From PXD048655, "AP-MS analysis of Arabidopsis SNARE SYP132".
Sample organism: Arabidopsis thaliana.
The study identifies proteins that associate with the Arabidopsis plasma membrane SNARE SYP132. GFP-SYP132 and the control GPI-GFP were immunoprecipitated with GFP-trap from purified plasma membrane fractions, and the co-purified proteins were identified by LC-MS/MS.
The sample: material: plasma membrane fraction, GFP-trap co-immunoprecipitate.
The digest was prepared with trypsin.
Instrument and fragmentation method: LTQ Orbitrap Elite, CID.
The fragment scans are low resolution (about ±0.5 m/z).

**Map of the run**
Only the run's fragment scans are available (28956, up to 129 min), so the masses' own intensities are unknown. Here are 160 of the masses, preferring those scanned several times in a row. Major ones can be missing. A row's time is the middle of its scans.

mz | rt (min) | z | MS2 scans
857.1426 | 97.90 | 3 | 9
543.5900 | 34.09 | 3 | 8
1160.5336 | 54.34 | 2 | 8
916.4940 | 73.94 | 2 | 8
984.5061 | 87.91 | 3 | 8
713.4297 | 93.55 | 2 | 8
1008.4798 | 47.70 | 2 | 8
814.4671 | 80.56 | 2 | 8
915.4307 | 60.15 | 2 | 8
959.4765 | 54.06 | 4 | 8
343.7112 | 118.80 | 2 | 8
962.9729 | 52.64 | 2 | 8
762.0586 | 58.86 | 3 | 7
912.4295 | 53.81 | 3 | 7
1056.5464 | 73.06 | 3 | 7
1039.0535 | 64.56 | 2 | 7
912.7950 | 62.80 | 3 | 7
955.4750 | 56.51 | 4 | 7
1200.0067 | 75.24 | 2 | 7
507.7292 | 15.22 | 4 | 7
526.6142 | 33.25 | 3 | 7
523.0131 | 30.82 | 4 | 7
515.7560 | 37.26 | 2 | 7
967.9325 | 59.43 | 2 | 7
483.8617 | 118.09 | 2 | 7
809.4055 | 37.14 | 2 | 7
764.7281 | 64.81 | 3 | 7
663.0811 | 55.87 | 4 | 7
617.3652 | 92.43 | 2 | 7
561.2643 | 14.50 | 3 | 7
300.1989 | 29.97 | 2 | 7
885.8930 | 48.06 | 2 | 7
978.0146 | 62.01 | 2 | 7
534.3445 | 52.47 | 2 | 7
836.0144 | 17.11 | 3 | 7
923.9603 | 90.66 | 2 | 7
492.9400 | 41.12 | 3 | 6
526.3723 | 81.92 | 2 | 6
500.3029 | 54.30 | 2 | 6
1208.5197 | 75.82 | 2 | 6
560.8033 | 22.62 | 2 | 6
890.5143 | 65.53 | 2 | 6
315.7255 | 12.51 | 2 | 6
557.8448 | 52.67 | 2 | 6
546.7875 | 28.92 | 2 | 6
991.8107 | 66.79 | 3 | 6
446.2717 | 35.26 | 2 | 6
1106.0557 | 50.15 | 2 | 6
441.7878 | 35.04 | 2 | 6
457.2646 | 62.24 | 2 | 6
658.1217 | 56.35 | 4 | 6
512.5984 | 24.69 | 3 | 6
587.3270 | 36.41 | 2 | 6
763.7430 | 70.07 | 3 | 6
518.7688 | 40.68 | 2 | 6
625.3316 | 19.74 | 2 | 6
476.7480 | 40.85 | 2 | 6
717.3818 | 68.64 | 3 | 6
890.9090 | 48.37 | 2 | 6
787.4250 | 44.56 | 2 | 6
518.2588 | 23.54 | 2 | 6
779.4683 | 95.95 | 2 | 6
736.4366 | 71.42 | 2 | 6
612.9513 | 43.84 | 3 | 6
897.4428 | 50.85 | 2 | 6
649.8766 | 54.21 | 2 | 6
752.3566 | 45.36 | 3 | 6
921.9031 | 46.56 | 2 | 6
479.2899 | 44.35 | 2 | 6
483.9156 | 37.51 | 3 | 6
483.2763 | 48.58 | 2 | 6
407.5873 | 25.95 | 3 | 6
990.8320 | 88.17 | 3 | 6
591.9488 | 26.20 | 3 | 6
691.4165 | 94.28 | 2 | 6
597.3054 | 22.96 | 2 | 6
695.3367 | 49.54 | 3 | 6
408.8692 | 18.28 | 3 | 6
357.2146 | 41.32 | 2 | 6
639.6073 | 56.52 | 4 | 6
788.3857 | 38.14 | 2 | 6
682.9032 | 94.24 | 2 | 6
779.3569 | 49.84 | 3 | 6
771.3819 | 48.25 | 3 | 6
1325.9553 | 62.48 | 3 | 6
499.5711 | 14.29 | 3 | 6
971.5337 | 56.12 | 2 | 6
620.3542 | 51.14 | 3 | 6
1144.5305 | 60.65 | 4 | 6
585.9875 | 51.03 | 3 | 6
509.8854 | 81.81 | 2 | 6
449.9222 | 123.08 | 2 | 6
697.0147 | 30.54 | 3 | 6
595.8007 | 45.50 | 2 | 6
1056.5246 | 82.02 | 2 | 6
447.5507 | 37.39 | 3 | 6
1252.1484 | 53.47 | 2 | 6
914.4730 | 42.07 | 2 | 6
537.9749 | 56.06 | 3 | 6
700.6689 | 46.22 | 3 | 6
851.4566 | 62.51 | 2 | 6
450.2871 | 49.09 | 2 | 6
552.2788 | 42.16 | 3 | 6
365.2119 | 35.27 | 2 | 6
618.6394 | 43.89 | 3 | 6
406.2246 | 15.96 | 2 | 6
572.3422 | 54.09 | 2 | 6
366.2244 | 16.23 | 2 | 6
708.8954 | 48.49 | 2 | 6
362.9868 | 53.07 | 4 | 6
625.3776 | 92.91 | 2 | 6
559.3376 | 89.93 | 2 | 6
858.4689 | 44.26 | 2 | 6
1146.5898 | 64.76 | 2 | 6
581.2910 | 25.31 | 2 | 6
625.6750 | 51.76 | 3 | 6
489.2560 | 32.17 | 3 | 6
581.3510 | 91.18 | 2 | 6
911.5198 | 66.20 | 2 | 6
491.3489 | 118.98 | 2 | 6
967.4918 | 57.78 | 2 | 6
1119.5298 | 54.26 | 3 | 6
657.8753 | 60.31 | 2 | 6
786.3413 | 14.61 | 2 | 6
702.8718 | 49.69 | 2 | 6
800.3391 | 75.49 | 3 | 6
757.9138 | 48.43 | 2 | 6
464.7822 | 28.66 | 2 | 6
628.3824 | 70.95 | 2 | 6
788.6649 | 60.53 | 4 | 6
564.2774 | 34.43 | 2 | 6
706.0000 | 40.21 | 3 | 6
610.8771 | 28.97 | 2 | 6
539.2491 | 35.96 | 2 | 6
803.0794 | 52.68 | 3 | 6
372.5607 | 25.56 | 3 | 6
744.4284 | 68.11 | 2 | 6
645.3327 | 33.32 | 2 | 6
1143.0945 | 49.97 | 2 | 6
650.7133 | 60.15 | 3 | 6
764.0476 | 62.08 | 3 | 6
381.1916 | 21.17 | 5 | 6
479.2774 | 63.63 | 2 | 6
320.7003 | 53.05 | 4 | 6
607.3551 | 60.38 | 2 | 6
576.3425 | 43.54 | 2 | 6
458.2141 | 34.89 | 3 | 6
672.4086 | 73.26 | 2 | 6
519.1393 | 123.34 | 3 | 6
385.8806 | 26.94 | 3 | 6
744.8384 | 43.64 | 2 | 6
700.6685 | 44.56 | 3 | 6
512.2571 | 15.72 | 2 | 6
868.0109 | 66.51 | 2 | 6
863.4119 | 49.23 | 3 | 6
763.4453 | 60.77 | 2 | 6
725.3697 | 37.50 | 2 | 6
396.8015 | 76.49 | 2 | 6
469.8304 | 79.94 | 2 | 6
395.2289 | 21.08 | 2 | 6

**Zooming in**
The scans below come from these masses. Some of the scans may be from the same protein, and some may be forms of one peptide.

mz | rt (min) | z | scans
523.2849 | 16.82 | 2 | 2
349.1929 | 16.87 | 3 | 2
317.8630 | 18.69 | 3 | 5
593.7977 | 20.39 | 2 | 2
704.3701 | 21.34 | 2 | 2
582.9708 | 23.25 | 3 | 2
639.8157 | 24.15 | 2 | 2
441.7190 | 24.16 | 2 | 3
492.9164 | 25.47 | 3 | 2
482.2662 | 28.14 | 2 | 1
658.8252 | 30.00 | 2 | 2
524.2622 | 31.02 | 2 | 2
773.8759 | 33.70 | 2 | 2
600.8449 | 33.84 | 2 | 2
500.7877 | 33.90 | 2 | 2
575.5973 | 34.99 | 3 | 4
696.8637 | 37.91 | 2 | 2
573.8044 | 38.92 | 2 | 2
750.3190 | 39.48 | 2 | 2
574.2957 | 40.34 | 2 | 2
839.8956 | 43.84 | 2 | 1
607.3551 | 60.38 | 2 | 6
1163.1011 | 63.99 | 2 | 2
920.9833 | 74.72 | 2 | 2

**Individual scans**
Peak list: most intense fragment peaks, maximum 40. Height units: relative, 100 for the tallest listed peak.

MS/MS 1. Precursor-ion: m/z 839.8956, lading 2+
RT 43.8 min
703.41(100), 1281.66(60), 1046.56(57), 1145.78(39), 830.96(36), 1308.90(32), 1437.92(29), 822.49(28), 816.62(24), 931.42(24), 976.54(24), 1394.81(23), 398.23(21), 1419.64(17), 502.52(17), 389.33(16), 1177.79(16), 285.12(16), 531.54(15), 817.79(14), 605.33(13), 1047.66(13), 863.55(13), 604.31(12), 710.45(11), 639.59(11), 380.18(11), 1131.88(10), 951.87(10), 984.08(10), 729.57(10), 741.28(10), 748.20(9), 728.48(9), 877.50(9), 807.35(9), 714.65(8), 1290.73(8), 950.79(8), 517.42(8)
Potential peptides:
- LQEYVDDIN(+0.98)GNIER	80%
- LQEYVDDINGN(+0.98)IER	15%
Interpreted peaks for the leading candidate:
- b4-NH3, 517.42
- y4, 531.54
- y6, 703.41
- y7, 816.62
- y7 13C, 817.79
- precursor-H2O++, 830.96
- b7, 863.55
- y8, 931.42
- b8, 976.54
- y9, 1046.56
- y9 13C, 1047.66
- y10, 1145.78
- y11-H2O, 1290.73
- y11, 1308.90
- y12, 1437.92

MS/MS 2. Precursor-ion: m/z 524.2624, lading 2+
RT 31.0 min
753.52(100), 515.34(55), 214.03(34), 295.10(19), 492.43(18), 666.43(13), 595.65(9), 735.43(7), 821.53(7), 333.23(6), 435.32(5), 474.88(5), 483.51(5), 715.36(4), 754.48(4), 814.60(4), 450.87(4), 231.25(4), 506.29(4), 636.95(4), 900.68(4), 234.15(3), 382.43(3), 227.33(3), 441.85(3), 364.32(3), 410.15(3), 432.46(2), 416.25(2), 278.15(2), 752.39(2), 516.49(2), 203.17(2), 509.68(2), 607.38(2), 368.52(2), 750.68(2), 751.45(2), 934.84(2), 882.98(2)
Potential peptides:
- FM(+15.99)SAYVVSK	99%
Interpreted peaks:
- y2, 234.15
- b2, 295.10
- y3, 333.23
- b3-H2O, 364.32
- y4, 432.46
- b4-H2O, 435.32
- y8++, 450.87
- precursor-H2O++, 515.34
- y5, 595.65
- y6, 666.43
- b6, 715.36
- y7-H2O, 735.43
- y7, 753.52
- y7 13C, 754.48
- b7, 814.60
- y8, 900.68

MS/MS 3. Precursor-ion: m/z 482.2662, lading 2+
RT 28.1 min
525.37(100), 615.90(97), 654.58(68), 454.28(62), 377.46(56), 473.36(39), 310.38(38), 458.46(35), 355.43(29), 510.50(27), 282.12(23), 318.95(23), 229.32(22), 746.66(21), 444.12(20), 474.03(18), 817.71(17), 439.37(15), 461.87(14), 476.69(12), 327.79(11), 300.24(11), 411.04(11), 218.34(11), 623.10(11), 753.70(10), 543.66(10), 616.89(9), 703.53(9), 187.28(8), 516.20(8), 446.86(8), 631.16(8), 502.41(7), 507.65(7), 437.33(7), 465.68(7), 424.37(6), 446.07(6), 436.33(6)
Potential peptides:
- (-17.03)-QVVEAVHAK	99%
Interpreted peaks:
- y2, 218.34
- b3, 310.38
- y6++, 327.79
- y3, 355.43
- y7++, 377.46
- y4-NH3, 437.33
- b4, 439.37
- y4, 454.28
- precursor-H2O++, 473.36
- b5, 510.50
- y5, 525.37
- y6, 654.58
- b7, 746.66
- y7, 753.70
- b8, 817.71

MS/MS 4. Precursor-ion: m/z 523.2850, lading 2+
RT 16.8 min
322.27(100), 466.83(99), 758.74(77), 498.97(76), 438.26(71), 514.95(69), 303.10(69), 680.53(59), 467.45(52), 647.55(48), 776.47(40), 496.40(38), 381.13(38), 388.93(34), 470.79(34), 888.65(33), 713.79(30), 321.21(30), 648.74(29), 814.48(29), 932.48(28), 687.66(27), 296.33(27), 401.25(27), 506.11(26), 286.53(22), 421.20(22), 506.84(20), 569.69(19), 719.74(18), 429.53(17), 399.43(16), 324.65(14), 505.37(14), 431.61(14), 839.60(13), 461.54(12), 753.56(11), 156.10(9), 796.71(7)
Potential peptides:
- IGVETDKAGR	99%
Interpreted peaks:
- y3, 303.10
- y7++, 388.93
- y8++, 438.26
- y9++, 466.83
- y6, 647.55
- y7, 776.47
- b8, 814.48
- y9, 932.48

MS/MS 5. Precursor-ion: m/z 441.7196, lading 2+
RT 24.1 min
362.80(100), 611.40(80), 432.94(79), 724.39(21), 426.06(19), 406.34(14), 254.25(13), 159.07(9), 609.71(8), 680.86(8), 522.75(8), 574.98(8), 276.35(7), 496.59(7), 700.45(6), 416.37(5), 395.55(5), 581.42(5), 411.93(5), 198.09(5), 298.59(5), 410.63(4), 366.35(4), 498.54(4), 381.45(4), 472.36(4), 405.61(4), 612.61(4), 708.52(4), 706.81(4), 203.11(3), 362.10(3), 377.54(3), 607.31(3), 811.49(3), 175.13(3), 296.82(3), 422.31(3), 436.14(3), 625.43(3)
Potential peptides:
- ASLN(+0.98)GYTR	98%
Interpreted peaks:
- b2, 159.07
- y1, 175.13
- b3-H2O, 254.25
- y2, 276.35
- y6++, 362.80
- y7++, 406.34
- a5, 416.37
- y3-NH3, 422.31
- b5-H2O, 426.06
- precursor-H2O++, 432.94
- b6, 607.31
- y5, 611.40
- b7, 708.52
- y6, 724.39
- y7, 811.49

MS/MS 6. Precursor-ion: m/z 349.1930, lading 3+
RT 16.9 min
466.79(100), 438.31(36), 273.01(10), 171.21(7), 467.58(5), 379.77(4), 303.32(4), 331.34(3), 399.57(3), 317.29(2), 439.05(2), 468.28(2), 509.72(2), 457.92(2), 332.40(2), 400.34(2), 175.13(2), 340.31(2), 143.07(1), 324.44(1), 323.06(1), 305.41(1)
The same neutral mass as scan 4, at another charge and at about the same time. Shared peaks include scan 4's y3, y8++ and y9++.
Potential peptides:
- IGVETDKAGR	95%
Interpreted peaks:
- b2, 171.21
- y3, 303.32
- y7-H2O++, 379.77
- y8++, 438.31
- y9++, 466.79

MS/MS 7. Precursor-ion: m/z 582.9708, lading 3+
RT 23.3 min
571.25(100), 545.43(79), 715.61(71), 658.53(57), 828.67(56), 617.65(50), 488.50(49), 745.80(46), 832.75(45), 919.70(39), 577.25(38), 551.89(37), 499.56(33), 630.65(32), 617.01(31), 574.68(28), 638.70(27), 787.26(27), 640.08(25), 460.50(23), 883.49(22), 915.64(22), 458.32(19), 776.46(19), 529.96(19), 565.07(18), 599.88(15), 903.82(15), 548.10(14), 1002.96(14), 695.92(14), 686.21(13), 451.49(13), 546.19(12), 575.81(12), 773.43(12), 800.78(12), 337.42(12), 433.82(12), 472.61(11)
Potential peptides:
- VRTDGEGLSSKEEIAR	99%
Interpreted peaks:
- y8-H2O++, 451.49
- y8++, 460.50
- b4, 472.61
- y4, 488.50
- y10++, 545.43
- precursor-H2O+++, 577.25
- y5, 617.65
- b12++, 630.65
- y12++, 638.70
- b6, 658.53
- b13-H2O++, 686.21
- y13++, 695.92
- b7, 715.61
- b15++, 787.26
- b8, 828.67
- y7, 832.75
- b9, 915.64
- y8, 919.70

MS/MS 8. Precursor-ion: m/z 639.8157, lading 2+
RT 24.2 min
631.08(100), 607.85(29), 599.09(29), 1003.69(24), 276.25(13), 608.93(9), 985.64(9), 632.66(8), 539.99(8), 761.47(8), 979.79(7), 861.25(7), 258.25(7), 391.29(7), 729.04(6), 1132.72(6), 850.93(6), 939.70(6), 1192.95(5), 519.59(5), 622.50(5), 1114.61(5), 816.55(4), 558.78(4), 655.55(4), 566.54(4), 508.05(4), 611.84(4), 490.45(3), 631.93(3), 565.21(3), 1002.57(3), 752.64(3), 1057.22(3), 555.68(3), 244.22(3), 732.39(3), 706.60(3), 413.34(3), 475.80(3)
Potential peptides:
- EAVEM(+15.99)ALKDEK	90%
- EAVELAM(+15.99)KDEK	5%
Interpreted peaks for the leading candidate:
- y2-H2O, 258.25
- y2, 276.25
- y3, 391.29
- y8++, 490.45
- y4, 519.59
- y9++, 539.99
- precursor-H2O++, 631.08
- y5, 632.66
- y8, 979.79
- b9-H2O, 985.64
- b9, 1003.69
- b10-H2O, 1114.61

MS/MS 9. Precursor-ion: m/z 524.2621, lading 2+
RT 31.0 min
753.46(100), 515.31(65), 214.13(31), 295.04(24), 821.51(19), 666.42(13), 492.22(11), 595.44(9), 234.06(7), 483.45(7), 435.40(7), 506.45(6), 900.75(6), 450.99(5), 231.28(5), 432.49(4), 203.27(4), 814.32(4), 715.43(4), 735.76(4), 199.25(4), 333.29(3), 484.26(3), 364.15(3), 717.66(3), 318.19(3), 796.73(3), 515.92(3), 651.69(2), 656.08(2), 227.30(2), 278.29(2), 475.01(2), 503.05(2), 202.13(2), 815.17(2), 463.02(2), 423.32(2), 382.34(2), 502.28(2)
The same precursor as scan 2 and at about the same time. Recurring here: that scan's b2, b6, b7, y2, y3, y5, y6 and y7.
Potential peptides:
- FM(+15.99)SAYVVSK	99%
Interpreted peaks:
- y2, 234.06
- b2, 295.04
- y3, 333.29
- b3-H2O, 364.15
- b3, 382.34
- precursor-H2O++, 515.31
- y5, 595.44
- y6, 666.42
- b6, 715.43
- y7, 753.46
- b7, 814.32
- b7 13C, 815.17

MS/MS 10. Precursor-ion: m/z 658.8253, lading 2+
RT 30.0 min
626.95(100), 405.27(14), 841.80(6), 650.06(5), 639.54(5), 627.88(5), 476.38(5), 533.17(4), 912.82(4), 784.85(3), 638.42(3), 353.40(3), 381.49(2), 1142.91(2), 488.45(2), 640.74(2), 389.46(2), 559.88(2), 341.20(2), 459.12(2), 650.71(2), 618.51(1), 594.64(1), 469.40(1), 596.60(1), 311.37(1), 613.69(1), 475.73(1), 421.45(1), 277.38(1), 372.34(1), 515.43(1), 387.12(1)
Potential peptides:
- C(+39.99)NM(+15.99)AGKPAVLTR	75%
Interpreted peaks:
- b3, 405.27
- b4, 476.38
- b5, 533.17
- y6-NH3, 639.54
- precursor-H2O++, 650.06
- y7, 784.85
- y8, 841.80
- y9, 912.82
- b11, 1142.91

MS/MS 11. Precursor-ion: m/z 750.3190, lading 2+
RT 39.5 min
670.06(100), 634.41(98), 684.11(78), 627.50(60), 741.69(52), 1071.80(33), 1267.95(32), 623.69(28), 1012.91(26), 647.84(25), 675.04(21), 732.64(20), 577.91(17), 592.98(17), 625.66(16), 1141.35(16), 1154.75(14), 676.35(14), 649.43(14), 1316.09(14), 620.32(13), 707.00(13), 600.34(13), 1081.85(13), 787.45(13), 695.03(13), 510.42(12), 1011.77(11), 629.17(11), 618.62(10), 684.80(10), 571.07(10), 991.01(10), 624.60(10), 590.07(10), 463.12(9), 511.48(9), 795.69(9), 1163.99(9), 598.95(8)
Potential peptides:
- SDILPHC(+57.02)EEDAVD	99%
Interpreted peaks:
- y10++, 592.98
- b12++, 684.11
- precursor-H2O++, 741.69
- y9, 1071.80
- b9, 1081.85
- b11, 1267.95

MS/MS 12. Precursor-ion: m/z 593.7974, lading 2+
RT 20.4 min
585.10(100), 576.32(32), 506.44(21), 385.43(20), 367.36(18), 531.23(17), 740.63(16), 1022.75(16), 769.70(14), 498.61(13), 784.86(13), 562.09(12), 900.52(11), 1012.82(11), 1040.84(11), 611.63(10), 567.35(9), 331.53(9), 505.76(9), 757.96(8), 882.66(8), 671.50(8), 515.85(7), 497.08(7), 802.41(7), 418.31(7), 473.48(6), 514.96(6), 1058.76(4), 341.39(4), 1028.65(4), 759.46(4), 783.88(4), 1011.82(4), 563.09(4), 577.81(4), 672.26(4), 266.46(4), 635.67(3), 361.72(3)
Potential peptides:
- GTQC(+57.02)ELITHK	99%
Interpreted peaks:
- y2-H2O, 266.46
- y3-H2O, 367.36
- y3, 385.43
- y4, 498.61
- y8++, 514.96
- b5, 576.32
- precursor-H2O++, 585.10
- y5, 611.63
- b6-H2O, 671.50
- y6, 740.63
- b7, 802.41
- y7-H2O, 882.66
- y7, 900.52
- y8-NH3, 1011.82
- b9-H2O, 1022.75
- y8, 1028.65
- b9, 1040.84

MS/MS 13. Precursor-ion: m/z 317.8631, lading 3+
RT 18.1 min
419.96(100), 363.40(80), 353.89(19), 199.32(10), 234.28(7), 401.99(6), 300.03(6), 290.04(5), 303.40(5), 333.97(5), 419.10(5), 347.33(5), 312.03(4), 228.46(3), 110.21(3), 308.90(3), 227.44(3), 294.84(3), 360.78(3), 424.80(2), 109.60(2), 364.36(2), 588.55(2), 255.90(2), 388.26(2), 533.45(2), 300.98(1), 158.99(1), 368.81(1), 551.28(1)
Potential peptides:
- ILHLKGDR	98%
Interpreted peaks:
- imm. H, 110.21
- a2, 199.32
- b2, 227.44
- b5++, 303.40
- y3, 347.33
- y6++, 363.40
- y7++, 419.96

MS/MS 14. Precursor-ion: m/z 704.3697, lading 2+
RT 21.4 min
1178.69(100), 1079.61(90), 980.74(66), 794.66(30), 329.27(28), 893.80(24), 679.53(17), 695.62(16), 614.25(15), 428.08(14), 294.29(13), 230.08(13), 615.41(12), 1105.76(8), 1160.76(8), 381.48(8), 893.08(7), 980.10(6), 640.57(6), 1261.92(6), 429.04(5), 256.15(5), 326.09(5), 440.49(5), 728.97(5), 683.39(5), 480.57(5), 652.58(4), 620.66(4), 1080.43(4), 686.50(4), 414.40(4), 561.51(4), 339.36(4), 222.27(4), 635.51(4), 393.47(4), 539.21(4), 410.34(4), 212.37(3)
Potential peptides:
- TKVVSVDSSSDGVK	99%
Interpreted peaks:
- b2-H2O, 212.37
- b2, 230.08
- b3, 329.27
- b4-H2O, 410.34
- b4, 428.08
- b4 13C, 429.04
- b6, 614.25
- y7, 679.53
- precursor-H2O++, 695.62
- y8, 794.66
- y9, 893.80
- y10, 980.74
- y11, 1079.61
- y11 13C, 1080.43
- b11, 1105.76
- y12-H2O, 1160.76
- y12, 1178.69
- b13, 1261.92

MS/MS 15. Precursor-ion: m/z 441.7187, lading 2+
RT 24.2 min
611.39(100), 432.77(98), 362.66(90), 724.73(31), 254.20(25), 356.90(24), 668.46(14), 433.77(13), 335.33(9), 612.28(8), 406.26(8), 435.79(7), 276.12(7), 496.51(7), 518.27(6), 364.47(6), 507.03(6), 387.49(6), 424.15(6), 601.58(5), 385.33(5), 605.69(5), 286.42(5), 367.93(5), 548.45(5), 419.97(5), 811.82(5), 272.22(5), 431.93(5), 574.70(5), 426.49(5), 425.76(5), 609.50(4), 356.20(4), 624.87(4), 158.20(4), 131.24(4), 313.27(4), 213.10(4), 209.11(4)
Same precursor as scan 5 and at about the same time. Recurring here: scan 5's y5, y6 and y6++.
Potential peptides:
- ASLN(+0.98)GYTR	98%
Interpreted peaks:
- a2, 131.24
- b3-H2O, 254.20
- y6++, 362.66
- b4, 387.49
- b5-H2O, 426.49
- precursor-H2O++, 432.77
- y4, 496.51
- y5, 611.39
- y5 13C, 612.28
- y6, 724.73

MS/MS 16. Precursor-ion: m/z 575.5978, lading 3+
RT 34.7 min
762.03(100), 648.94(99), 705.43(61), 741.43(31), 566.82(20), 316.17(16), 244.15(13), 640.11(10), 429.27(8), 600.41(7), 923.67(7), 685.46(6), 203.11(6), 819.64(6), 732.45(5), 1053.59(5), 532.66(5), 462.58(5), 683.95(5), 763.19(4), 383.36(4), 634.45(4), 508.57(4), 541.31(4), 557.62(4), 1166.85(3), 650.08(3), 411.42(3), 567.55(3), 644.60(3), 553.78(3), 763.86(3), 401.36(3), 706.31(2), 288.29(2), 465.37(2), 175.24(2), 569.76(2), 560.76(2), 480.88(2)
Potential peptides:
- SDILPHC(+57.02)EEDAVDPK	99%
Interpreted peaks:
- b2, 203.11
- y2, 244.15
- a3, 288.29
- b3, 316.17
- b4, 429.27
- b9++, 541.31
- precursor-H2O+++, 569.76
- y10++, 600.41
- b11++, 634.45
- y11-H2O++ or y11-NH3++, 640.11
- y11++, 648.94
- b12++, 683.95
- y12++, 705.43
- b13-H2O++, 732.45
- b13++, 741.43
- y13++, 762.03
- y14++, 819.64

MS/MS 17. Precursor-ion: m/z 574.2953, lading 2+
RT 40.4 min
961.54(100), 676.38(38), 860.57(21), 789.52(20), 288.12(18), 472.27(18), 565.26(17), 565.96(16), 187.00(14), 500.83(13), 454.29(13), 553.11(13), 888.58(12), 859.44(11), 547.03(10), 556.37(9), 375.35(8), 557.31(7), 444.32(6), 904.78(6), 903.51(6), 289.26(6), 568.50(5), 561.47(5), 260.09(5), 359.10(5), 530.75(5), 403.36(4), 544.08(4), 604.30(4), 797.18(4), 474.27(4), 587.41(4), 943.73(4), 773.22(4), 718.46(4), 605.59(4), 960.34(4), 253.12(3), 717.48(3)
Potential peptides:
- SVGDLN(+0.98)SVDLK	99%
Interpreted peaks:
- b2, 187.00
- y2, 260.09
- b4, 359.10
- y3, 375.35
- b5-H2O, 454.29
- b5, 472.27
- y4, 474.27
- y10++, 530.75
- y5, 561.47
- precursor-H2O++, 565.26
- b6, 587.41
- y6, 676.38
- y7, 789.52
- b9, 888.58
- y9, 961.54

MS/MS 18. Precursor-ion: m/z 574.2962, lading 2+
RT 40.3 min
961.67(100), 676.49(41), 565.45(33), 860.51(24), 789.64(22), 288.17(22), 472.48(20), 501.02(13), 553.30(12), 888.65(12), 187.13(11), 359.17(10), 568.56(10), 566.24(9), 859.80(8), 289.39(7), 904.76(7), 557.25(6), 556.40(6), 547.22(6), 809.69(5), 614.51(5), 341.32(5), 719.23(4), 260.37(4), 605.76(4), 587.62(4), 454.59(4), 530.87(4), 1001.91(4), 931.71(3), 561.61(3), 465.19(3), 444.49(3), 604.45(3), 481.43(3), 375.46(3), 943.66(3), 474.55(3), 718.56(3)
The same precursor as scan 17 and at about the same time. Shared peaks include scan 17's y2, y3, y4, y5, y6, y7, y9 and y10++.
Potential peptides:
- SVGDLN(+0.98)SVDLK	99%
Interpreted peaks:
- b2, 187.13
- y2, 260.37
- b4-H2O, 341.32
- b4, 359.17
- y3, 375.46
- b5-H2O, 454.59
- b5, 472.48
- y4, 474.55
- y9++, 481.43
- y10++, 530.87
- y5, 561.61
- precursor-H2O++, 565.45
- b6, 587.62
- y6, 676.49
- y7, 789.64
- a9, 860.51
- b9, 888.65
- y8, 904.76
- y9-H2O, 943.66
- y9, 961.67

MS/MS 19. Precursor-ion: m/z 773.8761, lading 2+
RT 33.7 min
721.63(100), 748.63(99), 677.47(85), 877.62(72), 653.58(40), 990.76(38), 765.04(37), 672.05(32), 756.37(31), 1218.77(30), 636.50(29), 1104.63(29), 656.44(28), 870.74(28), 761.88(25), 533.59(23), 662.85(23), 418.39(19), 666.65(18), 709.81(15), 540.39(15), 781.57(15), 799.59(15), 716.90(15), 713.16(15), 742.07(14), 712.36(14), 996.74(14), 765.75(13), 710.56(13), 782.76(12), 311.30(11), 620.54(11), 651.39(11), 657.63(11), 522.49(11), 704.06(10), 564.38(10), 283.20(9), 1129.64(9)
Potential peptides:
- GASINNLEAGSDGRVS	99%
Interpreted peaks:
- b4-H2O, 311.30
- y4, 418.39
- y5, 533.59
- b6-NH3, 540.39
- y6, 620.54
- b7-NH3, 653.58
- y13++, 666.65
- b14++, 672.05
- y7, 677.47
- b15++, 721.63
- y8, 748.63
- precursor-H2O++, 765.04
- b8-H2O, 781.57
- b8, 799.59
- b9, 870.74
- y9, 877.62
- y10, 990.76
- b11-H2O, 996.74
- y11, 1104.63
- b12, 1129.64
- y12, 1218.77

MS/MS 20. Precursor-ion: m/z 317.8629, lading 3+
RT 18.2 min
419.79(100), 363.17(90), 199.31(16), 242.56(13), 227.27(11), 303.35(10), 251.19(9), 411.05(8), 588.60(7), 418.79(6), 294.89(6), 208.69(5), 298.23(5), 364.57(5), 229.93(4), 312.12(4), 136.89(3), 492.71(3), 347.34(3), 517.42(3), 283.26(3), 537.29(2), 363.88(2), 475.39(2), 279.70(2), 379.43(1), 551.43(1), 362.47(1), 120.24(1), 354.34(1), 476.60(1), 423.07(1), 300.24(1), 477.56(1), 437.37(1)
The same precursor as scan 13 and at about the same time. Shared peaks include that scan's b2, b5++, y3, y6++ and y7++.
Potential peptides:
- ILHLKGDR	99%
Interpreted peaks:
- a2, 199.31
- b2, 227.27
- y6+++, 242.56
- b5++, 303.35
- precursor-H2O+++, 312.12
- y3, 347.34
- y6++, 363.17
- y7-H2O++, 411.05
- y7++, 419.79

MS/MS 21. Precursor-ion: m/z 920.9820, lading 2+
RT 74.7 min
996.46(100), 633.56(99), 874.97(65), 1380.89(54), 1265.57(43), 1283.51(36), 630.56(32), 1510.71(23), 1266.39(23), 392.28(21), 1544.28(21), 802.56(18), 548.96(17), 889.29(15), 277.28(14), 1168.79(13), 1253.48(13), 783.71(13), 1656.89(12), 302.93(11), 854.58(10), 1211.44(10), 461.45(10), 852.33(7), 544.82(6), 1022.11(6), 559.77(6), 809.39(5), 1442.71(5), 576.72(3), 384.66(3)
Potential peptides:
- ALIYDPFM(+15.99)PFALDIAK	99%
Interpreted peaks:
- b4, 461.45
- y5, 559.77
- y6, 630.56
- y11++, 633.56
- b7-H2O, 802.56
- y8, 874.97
- y10, 1168.79
- b10, 1211.44
- y11, 1265.57
- y11 13C, 1266.39
- y12, 1380.89
- b13, 1510.71
- y14, 1656.89

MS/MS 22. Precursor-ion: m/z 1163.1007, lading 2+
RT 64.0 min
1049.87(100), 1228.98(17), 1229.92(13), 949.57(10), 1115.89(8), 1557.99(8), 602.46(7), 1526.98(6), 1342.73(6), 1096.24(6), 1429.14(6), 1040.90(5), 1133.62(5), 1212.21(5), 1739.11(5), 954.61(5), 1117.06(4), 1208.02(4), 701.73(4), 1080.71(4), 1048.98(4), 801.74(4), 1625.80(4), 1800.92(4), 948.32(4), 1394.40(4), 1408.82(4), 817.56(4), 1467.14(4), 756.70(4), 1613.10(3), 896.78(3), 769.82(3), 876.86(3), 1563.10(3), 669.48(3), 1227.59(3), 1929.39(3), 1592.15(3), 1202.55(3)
Potential peptides:
- VEPAEGGEQSILEADVVLVSAGR	85%
Interpreted peaks:
- y6, 602.46
- y7, 701.73
- b11-NH3, 1080.71
- y11, 1115.89
- y11 13C, 1117.06
- y12, 1228.98
- y12 13C, 1229.92
- y14, 1429.14
- y19, 1929.39

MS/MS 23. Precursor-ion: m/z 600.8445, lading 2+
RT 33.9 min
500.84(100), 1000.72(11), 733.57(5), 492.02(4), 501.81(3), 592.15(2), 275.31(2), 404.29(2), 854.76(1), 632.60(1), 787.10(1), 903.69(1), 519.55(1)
Potential peptides:
- SLPGITIDEKK	99%
Interpreted peaks:
- y2, 275.31
- y9-H2O++, 492.02
- y9++, 500.84
- precursor-H2O++, 592.15
- y6, 733.57
- y8, 903.69
- y9, 1000.72

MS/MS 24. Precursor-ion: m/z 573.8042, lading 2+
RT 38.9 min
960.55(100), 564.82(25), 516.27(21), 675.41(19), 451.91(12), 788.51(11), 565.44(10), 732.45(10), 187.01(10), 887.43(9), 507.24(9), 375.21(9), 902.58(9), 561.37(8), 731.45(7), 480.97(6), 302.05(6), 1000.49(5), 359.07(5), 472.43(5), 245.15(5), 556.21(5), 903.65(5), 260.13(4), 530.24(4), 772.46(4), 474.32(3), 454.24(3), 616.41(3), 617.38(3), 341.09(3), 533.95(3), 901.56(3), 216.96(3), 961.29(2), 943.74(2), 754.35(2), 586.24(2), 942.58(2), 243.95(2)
Compared with scan 17, the neutral mass is about 0.98 Da lighter. The peaks in common include scan 17's b2, b4, y2, y3, y4 and y5.
Potential peptides:
- SVGDLNSVDLK	99%
Interpreted peaks:
- b2, 187.01
- y2, 260.13
- b4-H2O, 341.09
- b4, 359.07
- y3, 375.21
- b5-H2O, 454.24
- y4, 474.32
- y9++, 480.97
- y10++, 530.24
- y5, 561.37
- precursor-H2O++, 564.82
- b6, 586.24
- y6, 675.41
- b8-H2O, 754.35
- b8, 772.46
- y7, 788.51
- b9, 887.43
- y9-H2O, 942.58
- y9, 960.55
- b10, 1000.49

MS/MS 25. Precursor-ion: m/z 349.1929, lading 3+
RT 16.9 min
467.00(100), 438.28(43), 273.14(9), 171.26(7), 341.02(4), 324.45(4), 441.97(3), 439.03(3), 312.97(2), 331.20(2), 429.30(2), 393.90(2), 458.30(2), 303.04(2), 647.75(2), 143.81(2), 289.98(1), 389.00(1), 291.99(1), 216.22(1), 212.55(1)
The same precursor as scan 6 and at about the same time. Shared peaks include scan 6's b2, y8++ and y9++.
Potential peptides:
- IGVETDKAGR	99%
Interpreted peaks:
- b2, 171.26
- y6++, 324.45
- y8++, 438.28
- y9++, 467.00

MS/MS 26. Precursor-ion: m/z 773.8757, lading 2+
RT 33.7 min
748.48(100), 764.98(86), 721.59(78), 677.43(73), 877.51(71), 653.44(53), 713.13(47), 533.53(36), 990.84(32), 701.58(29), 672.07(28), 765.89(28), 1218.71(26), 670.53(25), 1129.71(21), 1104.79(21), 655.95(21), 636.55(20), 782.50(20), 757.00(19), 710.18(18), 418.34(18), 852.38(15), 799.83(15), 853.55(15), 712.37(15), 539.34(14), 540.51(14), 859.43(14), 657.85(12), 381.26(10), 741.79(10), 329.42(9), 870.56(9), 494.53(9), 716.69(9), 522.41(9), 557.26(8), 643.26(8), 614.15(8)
Same precursor as scan 19 and at about the same time. Recurring here: scan 19's y4, y5, y7, y8, y9, y10, y11 and y12.
Potential peptides:
- GASINNLEAGSDGRVS	99%
Interpreted peaks:
- b4, 329.42
- y4, 418.34
- y5, 533.53
- b6-H2O, 539.34
- b6, 557.26
- b7-NH3, 653.44
- b7, 670.53
- b14++, 672.07
- y7, 677.43
- y14++, 710.18
- b15++, 721.59
- y8, 748.48
- precursor-H2O++, 764.98
- b8-NH3, 782.50
- b9, 870.56
- y9, 877.51
- y10, 990.84
- y11, 1104.79
- b12, 1129.71
- y12, 1218.71

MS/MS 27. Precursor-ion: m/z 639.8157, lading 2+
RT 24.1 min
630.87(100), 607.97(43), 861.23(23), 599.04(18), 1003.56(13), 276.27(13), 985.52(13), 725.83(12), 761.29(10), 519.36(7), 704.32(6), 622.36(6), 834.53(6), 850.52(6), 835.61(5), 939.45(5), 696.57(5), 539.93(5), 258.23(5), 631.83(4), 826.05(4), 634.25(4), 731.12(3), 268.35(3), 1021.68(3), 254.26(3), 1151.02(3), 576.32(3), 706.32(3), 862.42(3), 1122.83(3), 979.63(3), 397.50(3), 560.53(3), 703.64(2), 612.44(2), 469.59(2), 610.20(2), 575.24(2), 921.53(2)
Same precursor as scan 8 and at about the same time. The peaks in common include scan 8's b9, y2, y4, y8 and y9++.
Potential peptides:
- EAVEM(+15.99)ALKDEK	98%
Interpreted peaks:
- y2-H2O, 258.23
- y2, 276.27
- y4, 519.36
- y9++, 539.93
- b5, 576.32
- precursor-H2O++, 630.87
- y6, 703.64
- y7, 850.52
- y8, 979.63
- b9-H2O, 985.52
- b9, 1003.56

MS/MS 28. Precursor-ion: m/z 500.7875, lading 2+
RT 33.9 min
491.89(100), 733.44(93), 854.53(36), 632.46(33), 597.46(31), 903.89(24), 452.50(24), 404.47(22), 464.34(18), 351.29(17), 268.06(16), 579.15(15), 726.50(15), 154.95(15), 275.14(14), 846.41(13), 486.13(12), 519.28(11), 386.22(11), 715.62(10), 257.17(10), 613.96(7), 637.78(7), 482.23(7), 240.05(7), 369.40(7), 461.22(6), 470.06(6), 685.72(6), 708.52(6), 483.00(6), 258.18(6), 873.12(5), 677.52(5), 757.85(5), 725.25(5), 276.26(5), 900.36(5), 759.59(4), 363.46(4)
Potential peptides:
- PGITIDEKK	99%
Interpreted peaks:
- b2, 154.95
- a3, 240.05
- y2-H2O, 257.17
- b3, 268.06
- y2, 275.14
- b4-H2O, 351.29
- b4, 369.40
- y3-H2O, 386.22
- y3, 404.47
- y8++, 452.50
- b5-H2O, 464.34
- b5, 482.23
- precursor-H2O++, 491.89
- y4, 519.28
- b6-H2O, 579.15
- b6, 597.46
- y5, 632.46
- b7-H2O, 708.52
- b7, 726.50
- y6, 733.44
- y7, 846.41
- b8, 854.53

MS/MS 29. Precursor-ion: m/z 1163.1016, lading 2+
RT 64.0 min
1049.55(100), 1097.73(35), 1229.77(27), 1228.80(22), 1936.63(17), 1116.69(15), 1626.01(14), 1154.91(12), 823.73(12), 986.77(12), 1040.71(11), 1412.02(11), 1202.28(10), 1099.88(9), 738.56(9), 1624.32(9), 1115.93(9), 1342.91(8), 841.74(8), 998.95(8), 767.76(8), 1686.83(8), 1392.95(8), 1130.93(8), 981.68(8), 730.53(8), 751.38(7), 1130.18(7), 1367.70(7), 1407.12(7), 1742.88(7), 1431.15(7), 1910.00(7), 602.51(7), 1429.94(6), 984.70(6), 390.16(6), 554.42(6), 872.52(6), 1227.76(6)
Same precursor as scan 22 and at about the same time. Recurring here: scan 22's y6, y11 and y12.
Potential peptides:
- VEPAEGGEQSILEADVVLVSAGR	90%
Interpreted peaks:
- y4, 390.16
- y6, 602.51
- b8-H2O, 751.38
- b10, 984.70
- y10, 986.77
- b11, 1097.73
- y11, 1115.93
- y12, 1228.80
- b14-H2O, 1392.95
- y14-NH3, 1412.02
- y17, 1742.88

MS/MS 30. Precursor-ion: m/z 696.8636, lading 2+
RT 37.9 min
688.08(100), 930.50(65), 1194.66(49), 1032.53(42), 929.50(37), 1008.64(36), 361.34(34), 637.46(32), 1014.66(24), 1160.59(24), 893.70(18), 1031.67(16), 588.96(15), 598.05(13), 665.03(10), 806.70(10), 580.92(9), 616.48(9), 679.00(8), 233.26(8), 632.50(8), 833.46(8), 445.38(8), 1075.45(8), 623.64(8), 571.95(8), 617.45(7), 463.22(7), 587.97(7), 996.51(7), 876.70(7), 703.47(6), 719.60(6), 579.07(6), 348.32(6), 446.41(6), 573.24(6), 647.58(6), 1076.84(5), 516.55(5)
Potential peptides:
- VVSVDSSSDGVKLT	99%
Interpreted peaks:
- y2, 233.26
- y3, 361.34
- b12++, 580.92
- y12-H2O++, 588.96
- y12++, 598.05
- y6, 632.50
- b13++, 637.46
- y13++, 647.58
- precursor-H2O++, 688.08
- y7, 719.60
- y8, 806.70
- y9, 893.70
- y10, 1008.64
- b11-H2O, 1014.66
- b11, 1032.53
- b12, 1160.59
- y12, 1194.66

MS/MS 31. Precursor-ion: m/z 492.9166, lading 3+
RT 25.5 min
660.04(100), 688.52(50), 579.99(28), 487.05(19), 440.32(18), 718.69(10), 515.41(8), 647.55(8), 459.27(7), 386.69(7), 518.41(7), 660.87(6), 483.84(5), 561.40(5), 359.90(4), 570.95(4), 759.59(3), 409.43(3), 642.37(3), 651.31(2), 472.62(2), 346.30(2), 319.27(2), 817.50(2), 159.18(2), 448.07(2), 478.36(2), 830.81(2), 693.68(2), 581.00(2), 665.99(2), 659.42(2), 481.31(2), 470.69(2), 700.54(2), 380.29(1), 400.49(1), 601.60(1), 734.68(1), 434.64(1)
Potential peptides:
- TGC(+57.02)EIVVAEGDKAK	99%
Interpreted peaks:
- b2, 159.18
- b3, 319.27
- y3, 346.30
- y7++, 359.90
- y8++, 409.43
- y12+++, 440.32
- precursor-H2O+++, 487.05
- y10++, 515.41
- y5, 518.41
- b5, 561.40
- y11-H2O++, 570.95
- y11++, 579.99
- b6-H2O, 642.37
- y6, 647.55
- y12++, 660.04
- y13++, 688.52
- y7, 718.69
- b7, 759.59
- y8, 817.50

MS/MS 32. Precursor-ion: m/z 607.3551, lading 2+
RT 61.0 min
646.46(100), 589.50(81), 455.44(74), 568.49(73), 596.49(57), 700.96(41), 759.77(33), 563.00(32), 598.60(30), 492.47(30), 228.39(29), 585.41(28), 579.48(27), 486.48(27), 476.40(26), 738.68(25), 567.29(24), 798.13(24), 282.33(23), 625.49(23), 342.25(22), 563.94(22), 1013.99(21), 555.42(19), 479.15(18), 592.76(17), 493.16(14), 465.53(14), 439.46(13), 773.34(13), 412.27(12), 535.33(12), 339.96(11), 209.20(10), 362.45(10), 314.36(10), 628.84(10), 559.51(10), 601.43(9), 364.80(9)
Potential peptides:
- IRNALGLSQNK	90%
Interpreted peaks:
- b4, 455.44
- y4, 476.40
- b5, 568.49
- y5, 589.50
- precursor-H2O++, 598.60
- b6, 625.49
- y6, 646.46
- b7, 738.68
- y7, 759.77

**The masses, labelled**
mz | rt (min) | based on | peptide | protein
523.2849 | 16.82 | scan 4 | IGVETDKAGR | LPD1
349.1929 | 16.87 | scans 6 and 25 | IGVETDKAGR | LPD1
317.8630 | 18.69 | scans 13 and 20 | ILHLKGDR | CSP41B
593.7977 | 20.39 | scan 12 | GTQC(+57.02)ELITHK | At5g47840
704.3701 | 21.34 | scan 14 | TKVVSVDSSSDGVK | LPD1
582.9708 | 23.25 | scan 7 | VRTDGEGLSSKEEIAR | UGT74C1
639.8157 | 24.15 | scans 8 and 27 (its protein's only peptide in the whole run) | EAVEM(+15.99)ALKDEK | hypothetical protein (A0A178UIU7) (rests on one peptide)
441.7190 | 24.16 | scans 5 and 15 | ASLN(+0.98)GYTR | SDR1
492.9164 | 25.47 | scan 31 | TGC(+57.02)EIVVAEGDKAK | CPFTSY
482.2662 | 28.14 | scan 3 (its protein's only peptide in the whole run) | (-17.03)-QVVEAVHAK | OPR3 (rests on one peptide)
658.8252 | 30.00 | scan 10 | C(+39.99)NM(+15.99)AGKPAVLTR (uncertain) | Pyruvate kinase (Q94KE3), if the peptide is right
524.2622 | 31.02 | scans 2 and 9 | FM(+15.99)SAYVVSK | SDR1
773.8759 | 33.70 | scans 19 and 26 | GASINNLEAGSDGRVS | MDAR5
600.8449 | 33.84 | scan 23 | SLPGITIDEKK | LPD1 (or a close relative)
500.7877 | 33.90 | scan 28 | PGITIDEKK | LPD1 (or a close relative)
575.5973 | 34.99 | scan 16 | SDILPHC(+57.02)EEDAVDPK | CSP41B
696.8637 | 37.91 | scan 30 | VVSVDSSSDGVKLT | LPD1
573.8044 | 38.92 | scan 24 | SVGDLNSVDLK | At1g56190
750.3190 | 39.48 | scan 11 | SDILPHC(+57.02)EEDAVD | CSP41B
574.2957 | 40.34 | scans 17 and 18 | SVGDLN(+0.98)SVDLK | At1g56190
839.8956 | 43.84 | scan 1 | LQEYVDDIN(+0.98)GNIER (site uncertain) | At4g17830
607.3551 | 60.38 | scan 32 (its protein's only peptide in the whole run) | IRNALGLSQNK | Uncharacterized protein (A0A178W972) (rests on one peptide)
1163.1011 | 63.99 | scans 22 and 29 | VEPAEGGEQSILEADVVLVSAGR | LPD1
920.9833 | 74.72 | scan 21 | ALIYDPFM(+15.99)PFALDIAK | UGT74C1

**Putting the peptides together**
- Scans 2, 5, 9 and 15: 2 peptides of (+)-neomenthol dehydrogenase (SDR1, Q9M2E2). These scans cover residues 216-232 of its 296 residues.
- Scans 4, 6, 14, 22, 23, 25, 28, 29 and 30: 6 peptides of Dihydrolipoyl dehydrogenase 1, mitochondrial (LPD1, Q9M5K3). These scans cover residues 190-200, 276-314 and 326-335 of its 507 residues. 2 of the peptides could also come from a close relative.
- Scans 7 and 21: 2 peptides of UDP-glycosyltransferase 74C1 (UGT74C1, Q9SKC1). These scans cover residues 106-121 and 395-410 of its 457 residues.
- Scans 11, 13, 16 and 20: 3 peptides of Chloroplast stem-loop binding protein of 41 kDa b, chloroplastic (CSP41B, Q9SA52). These scans cover residues 109-116 and 170-184 of its 378 residues.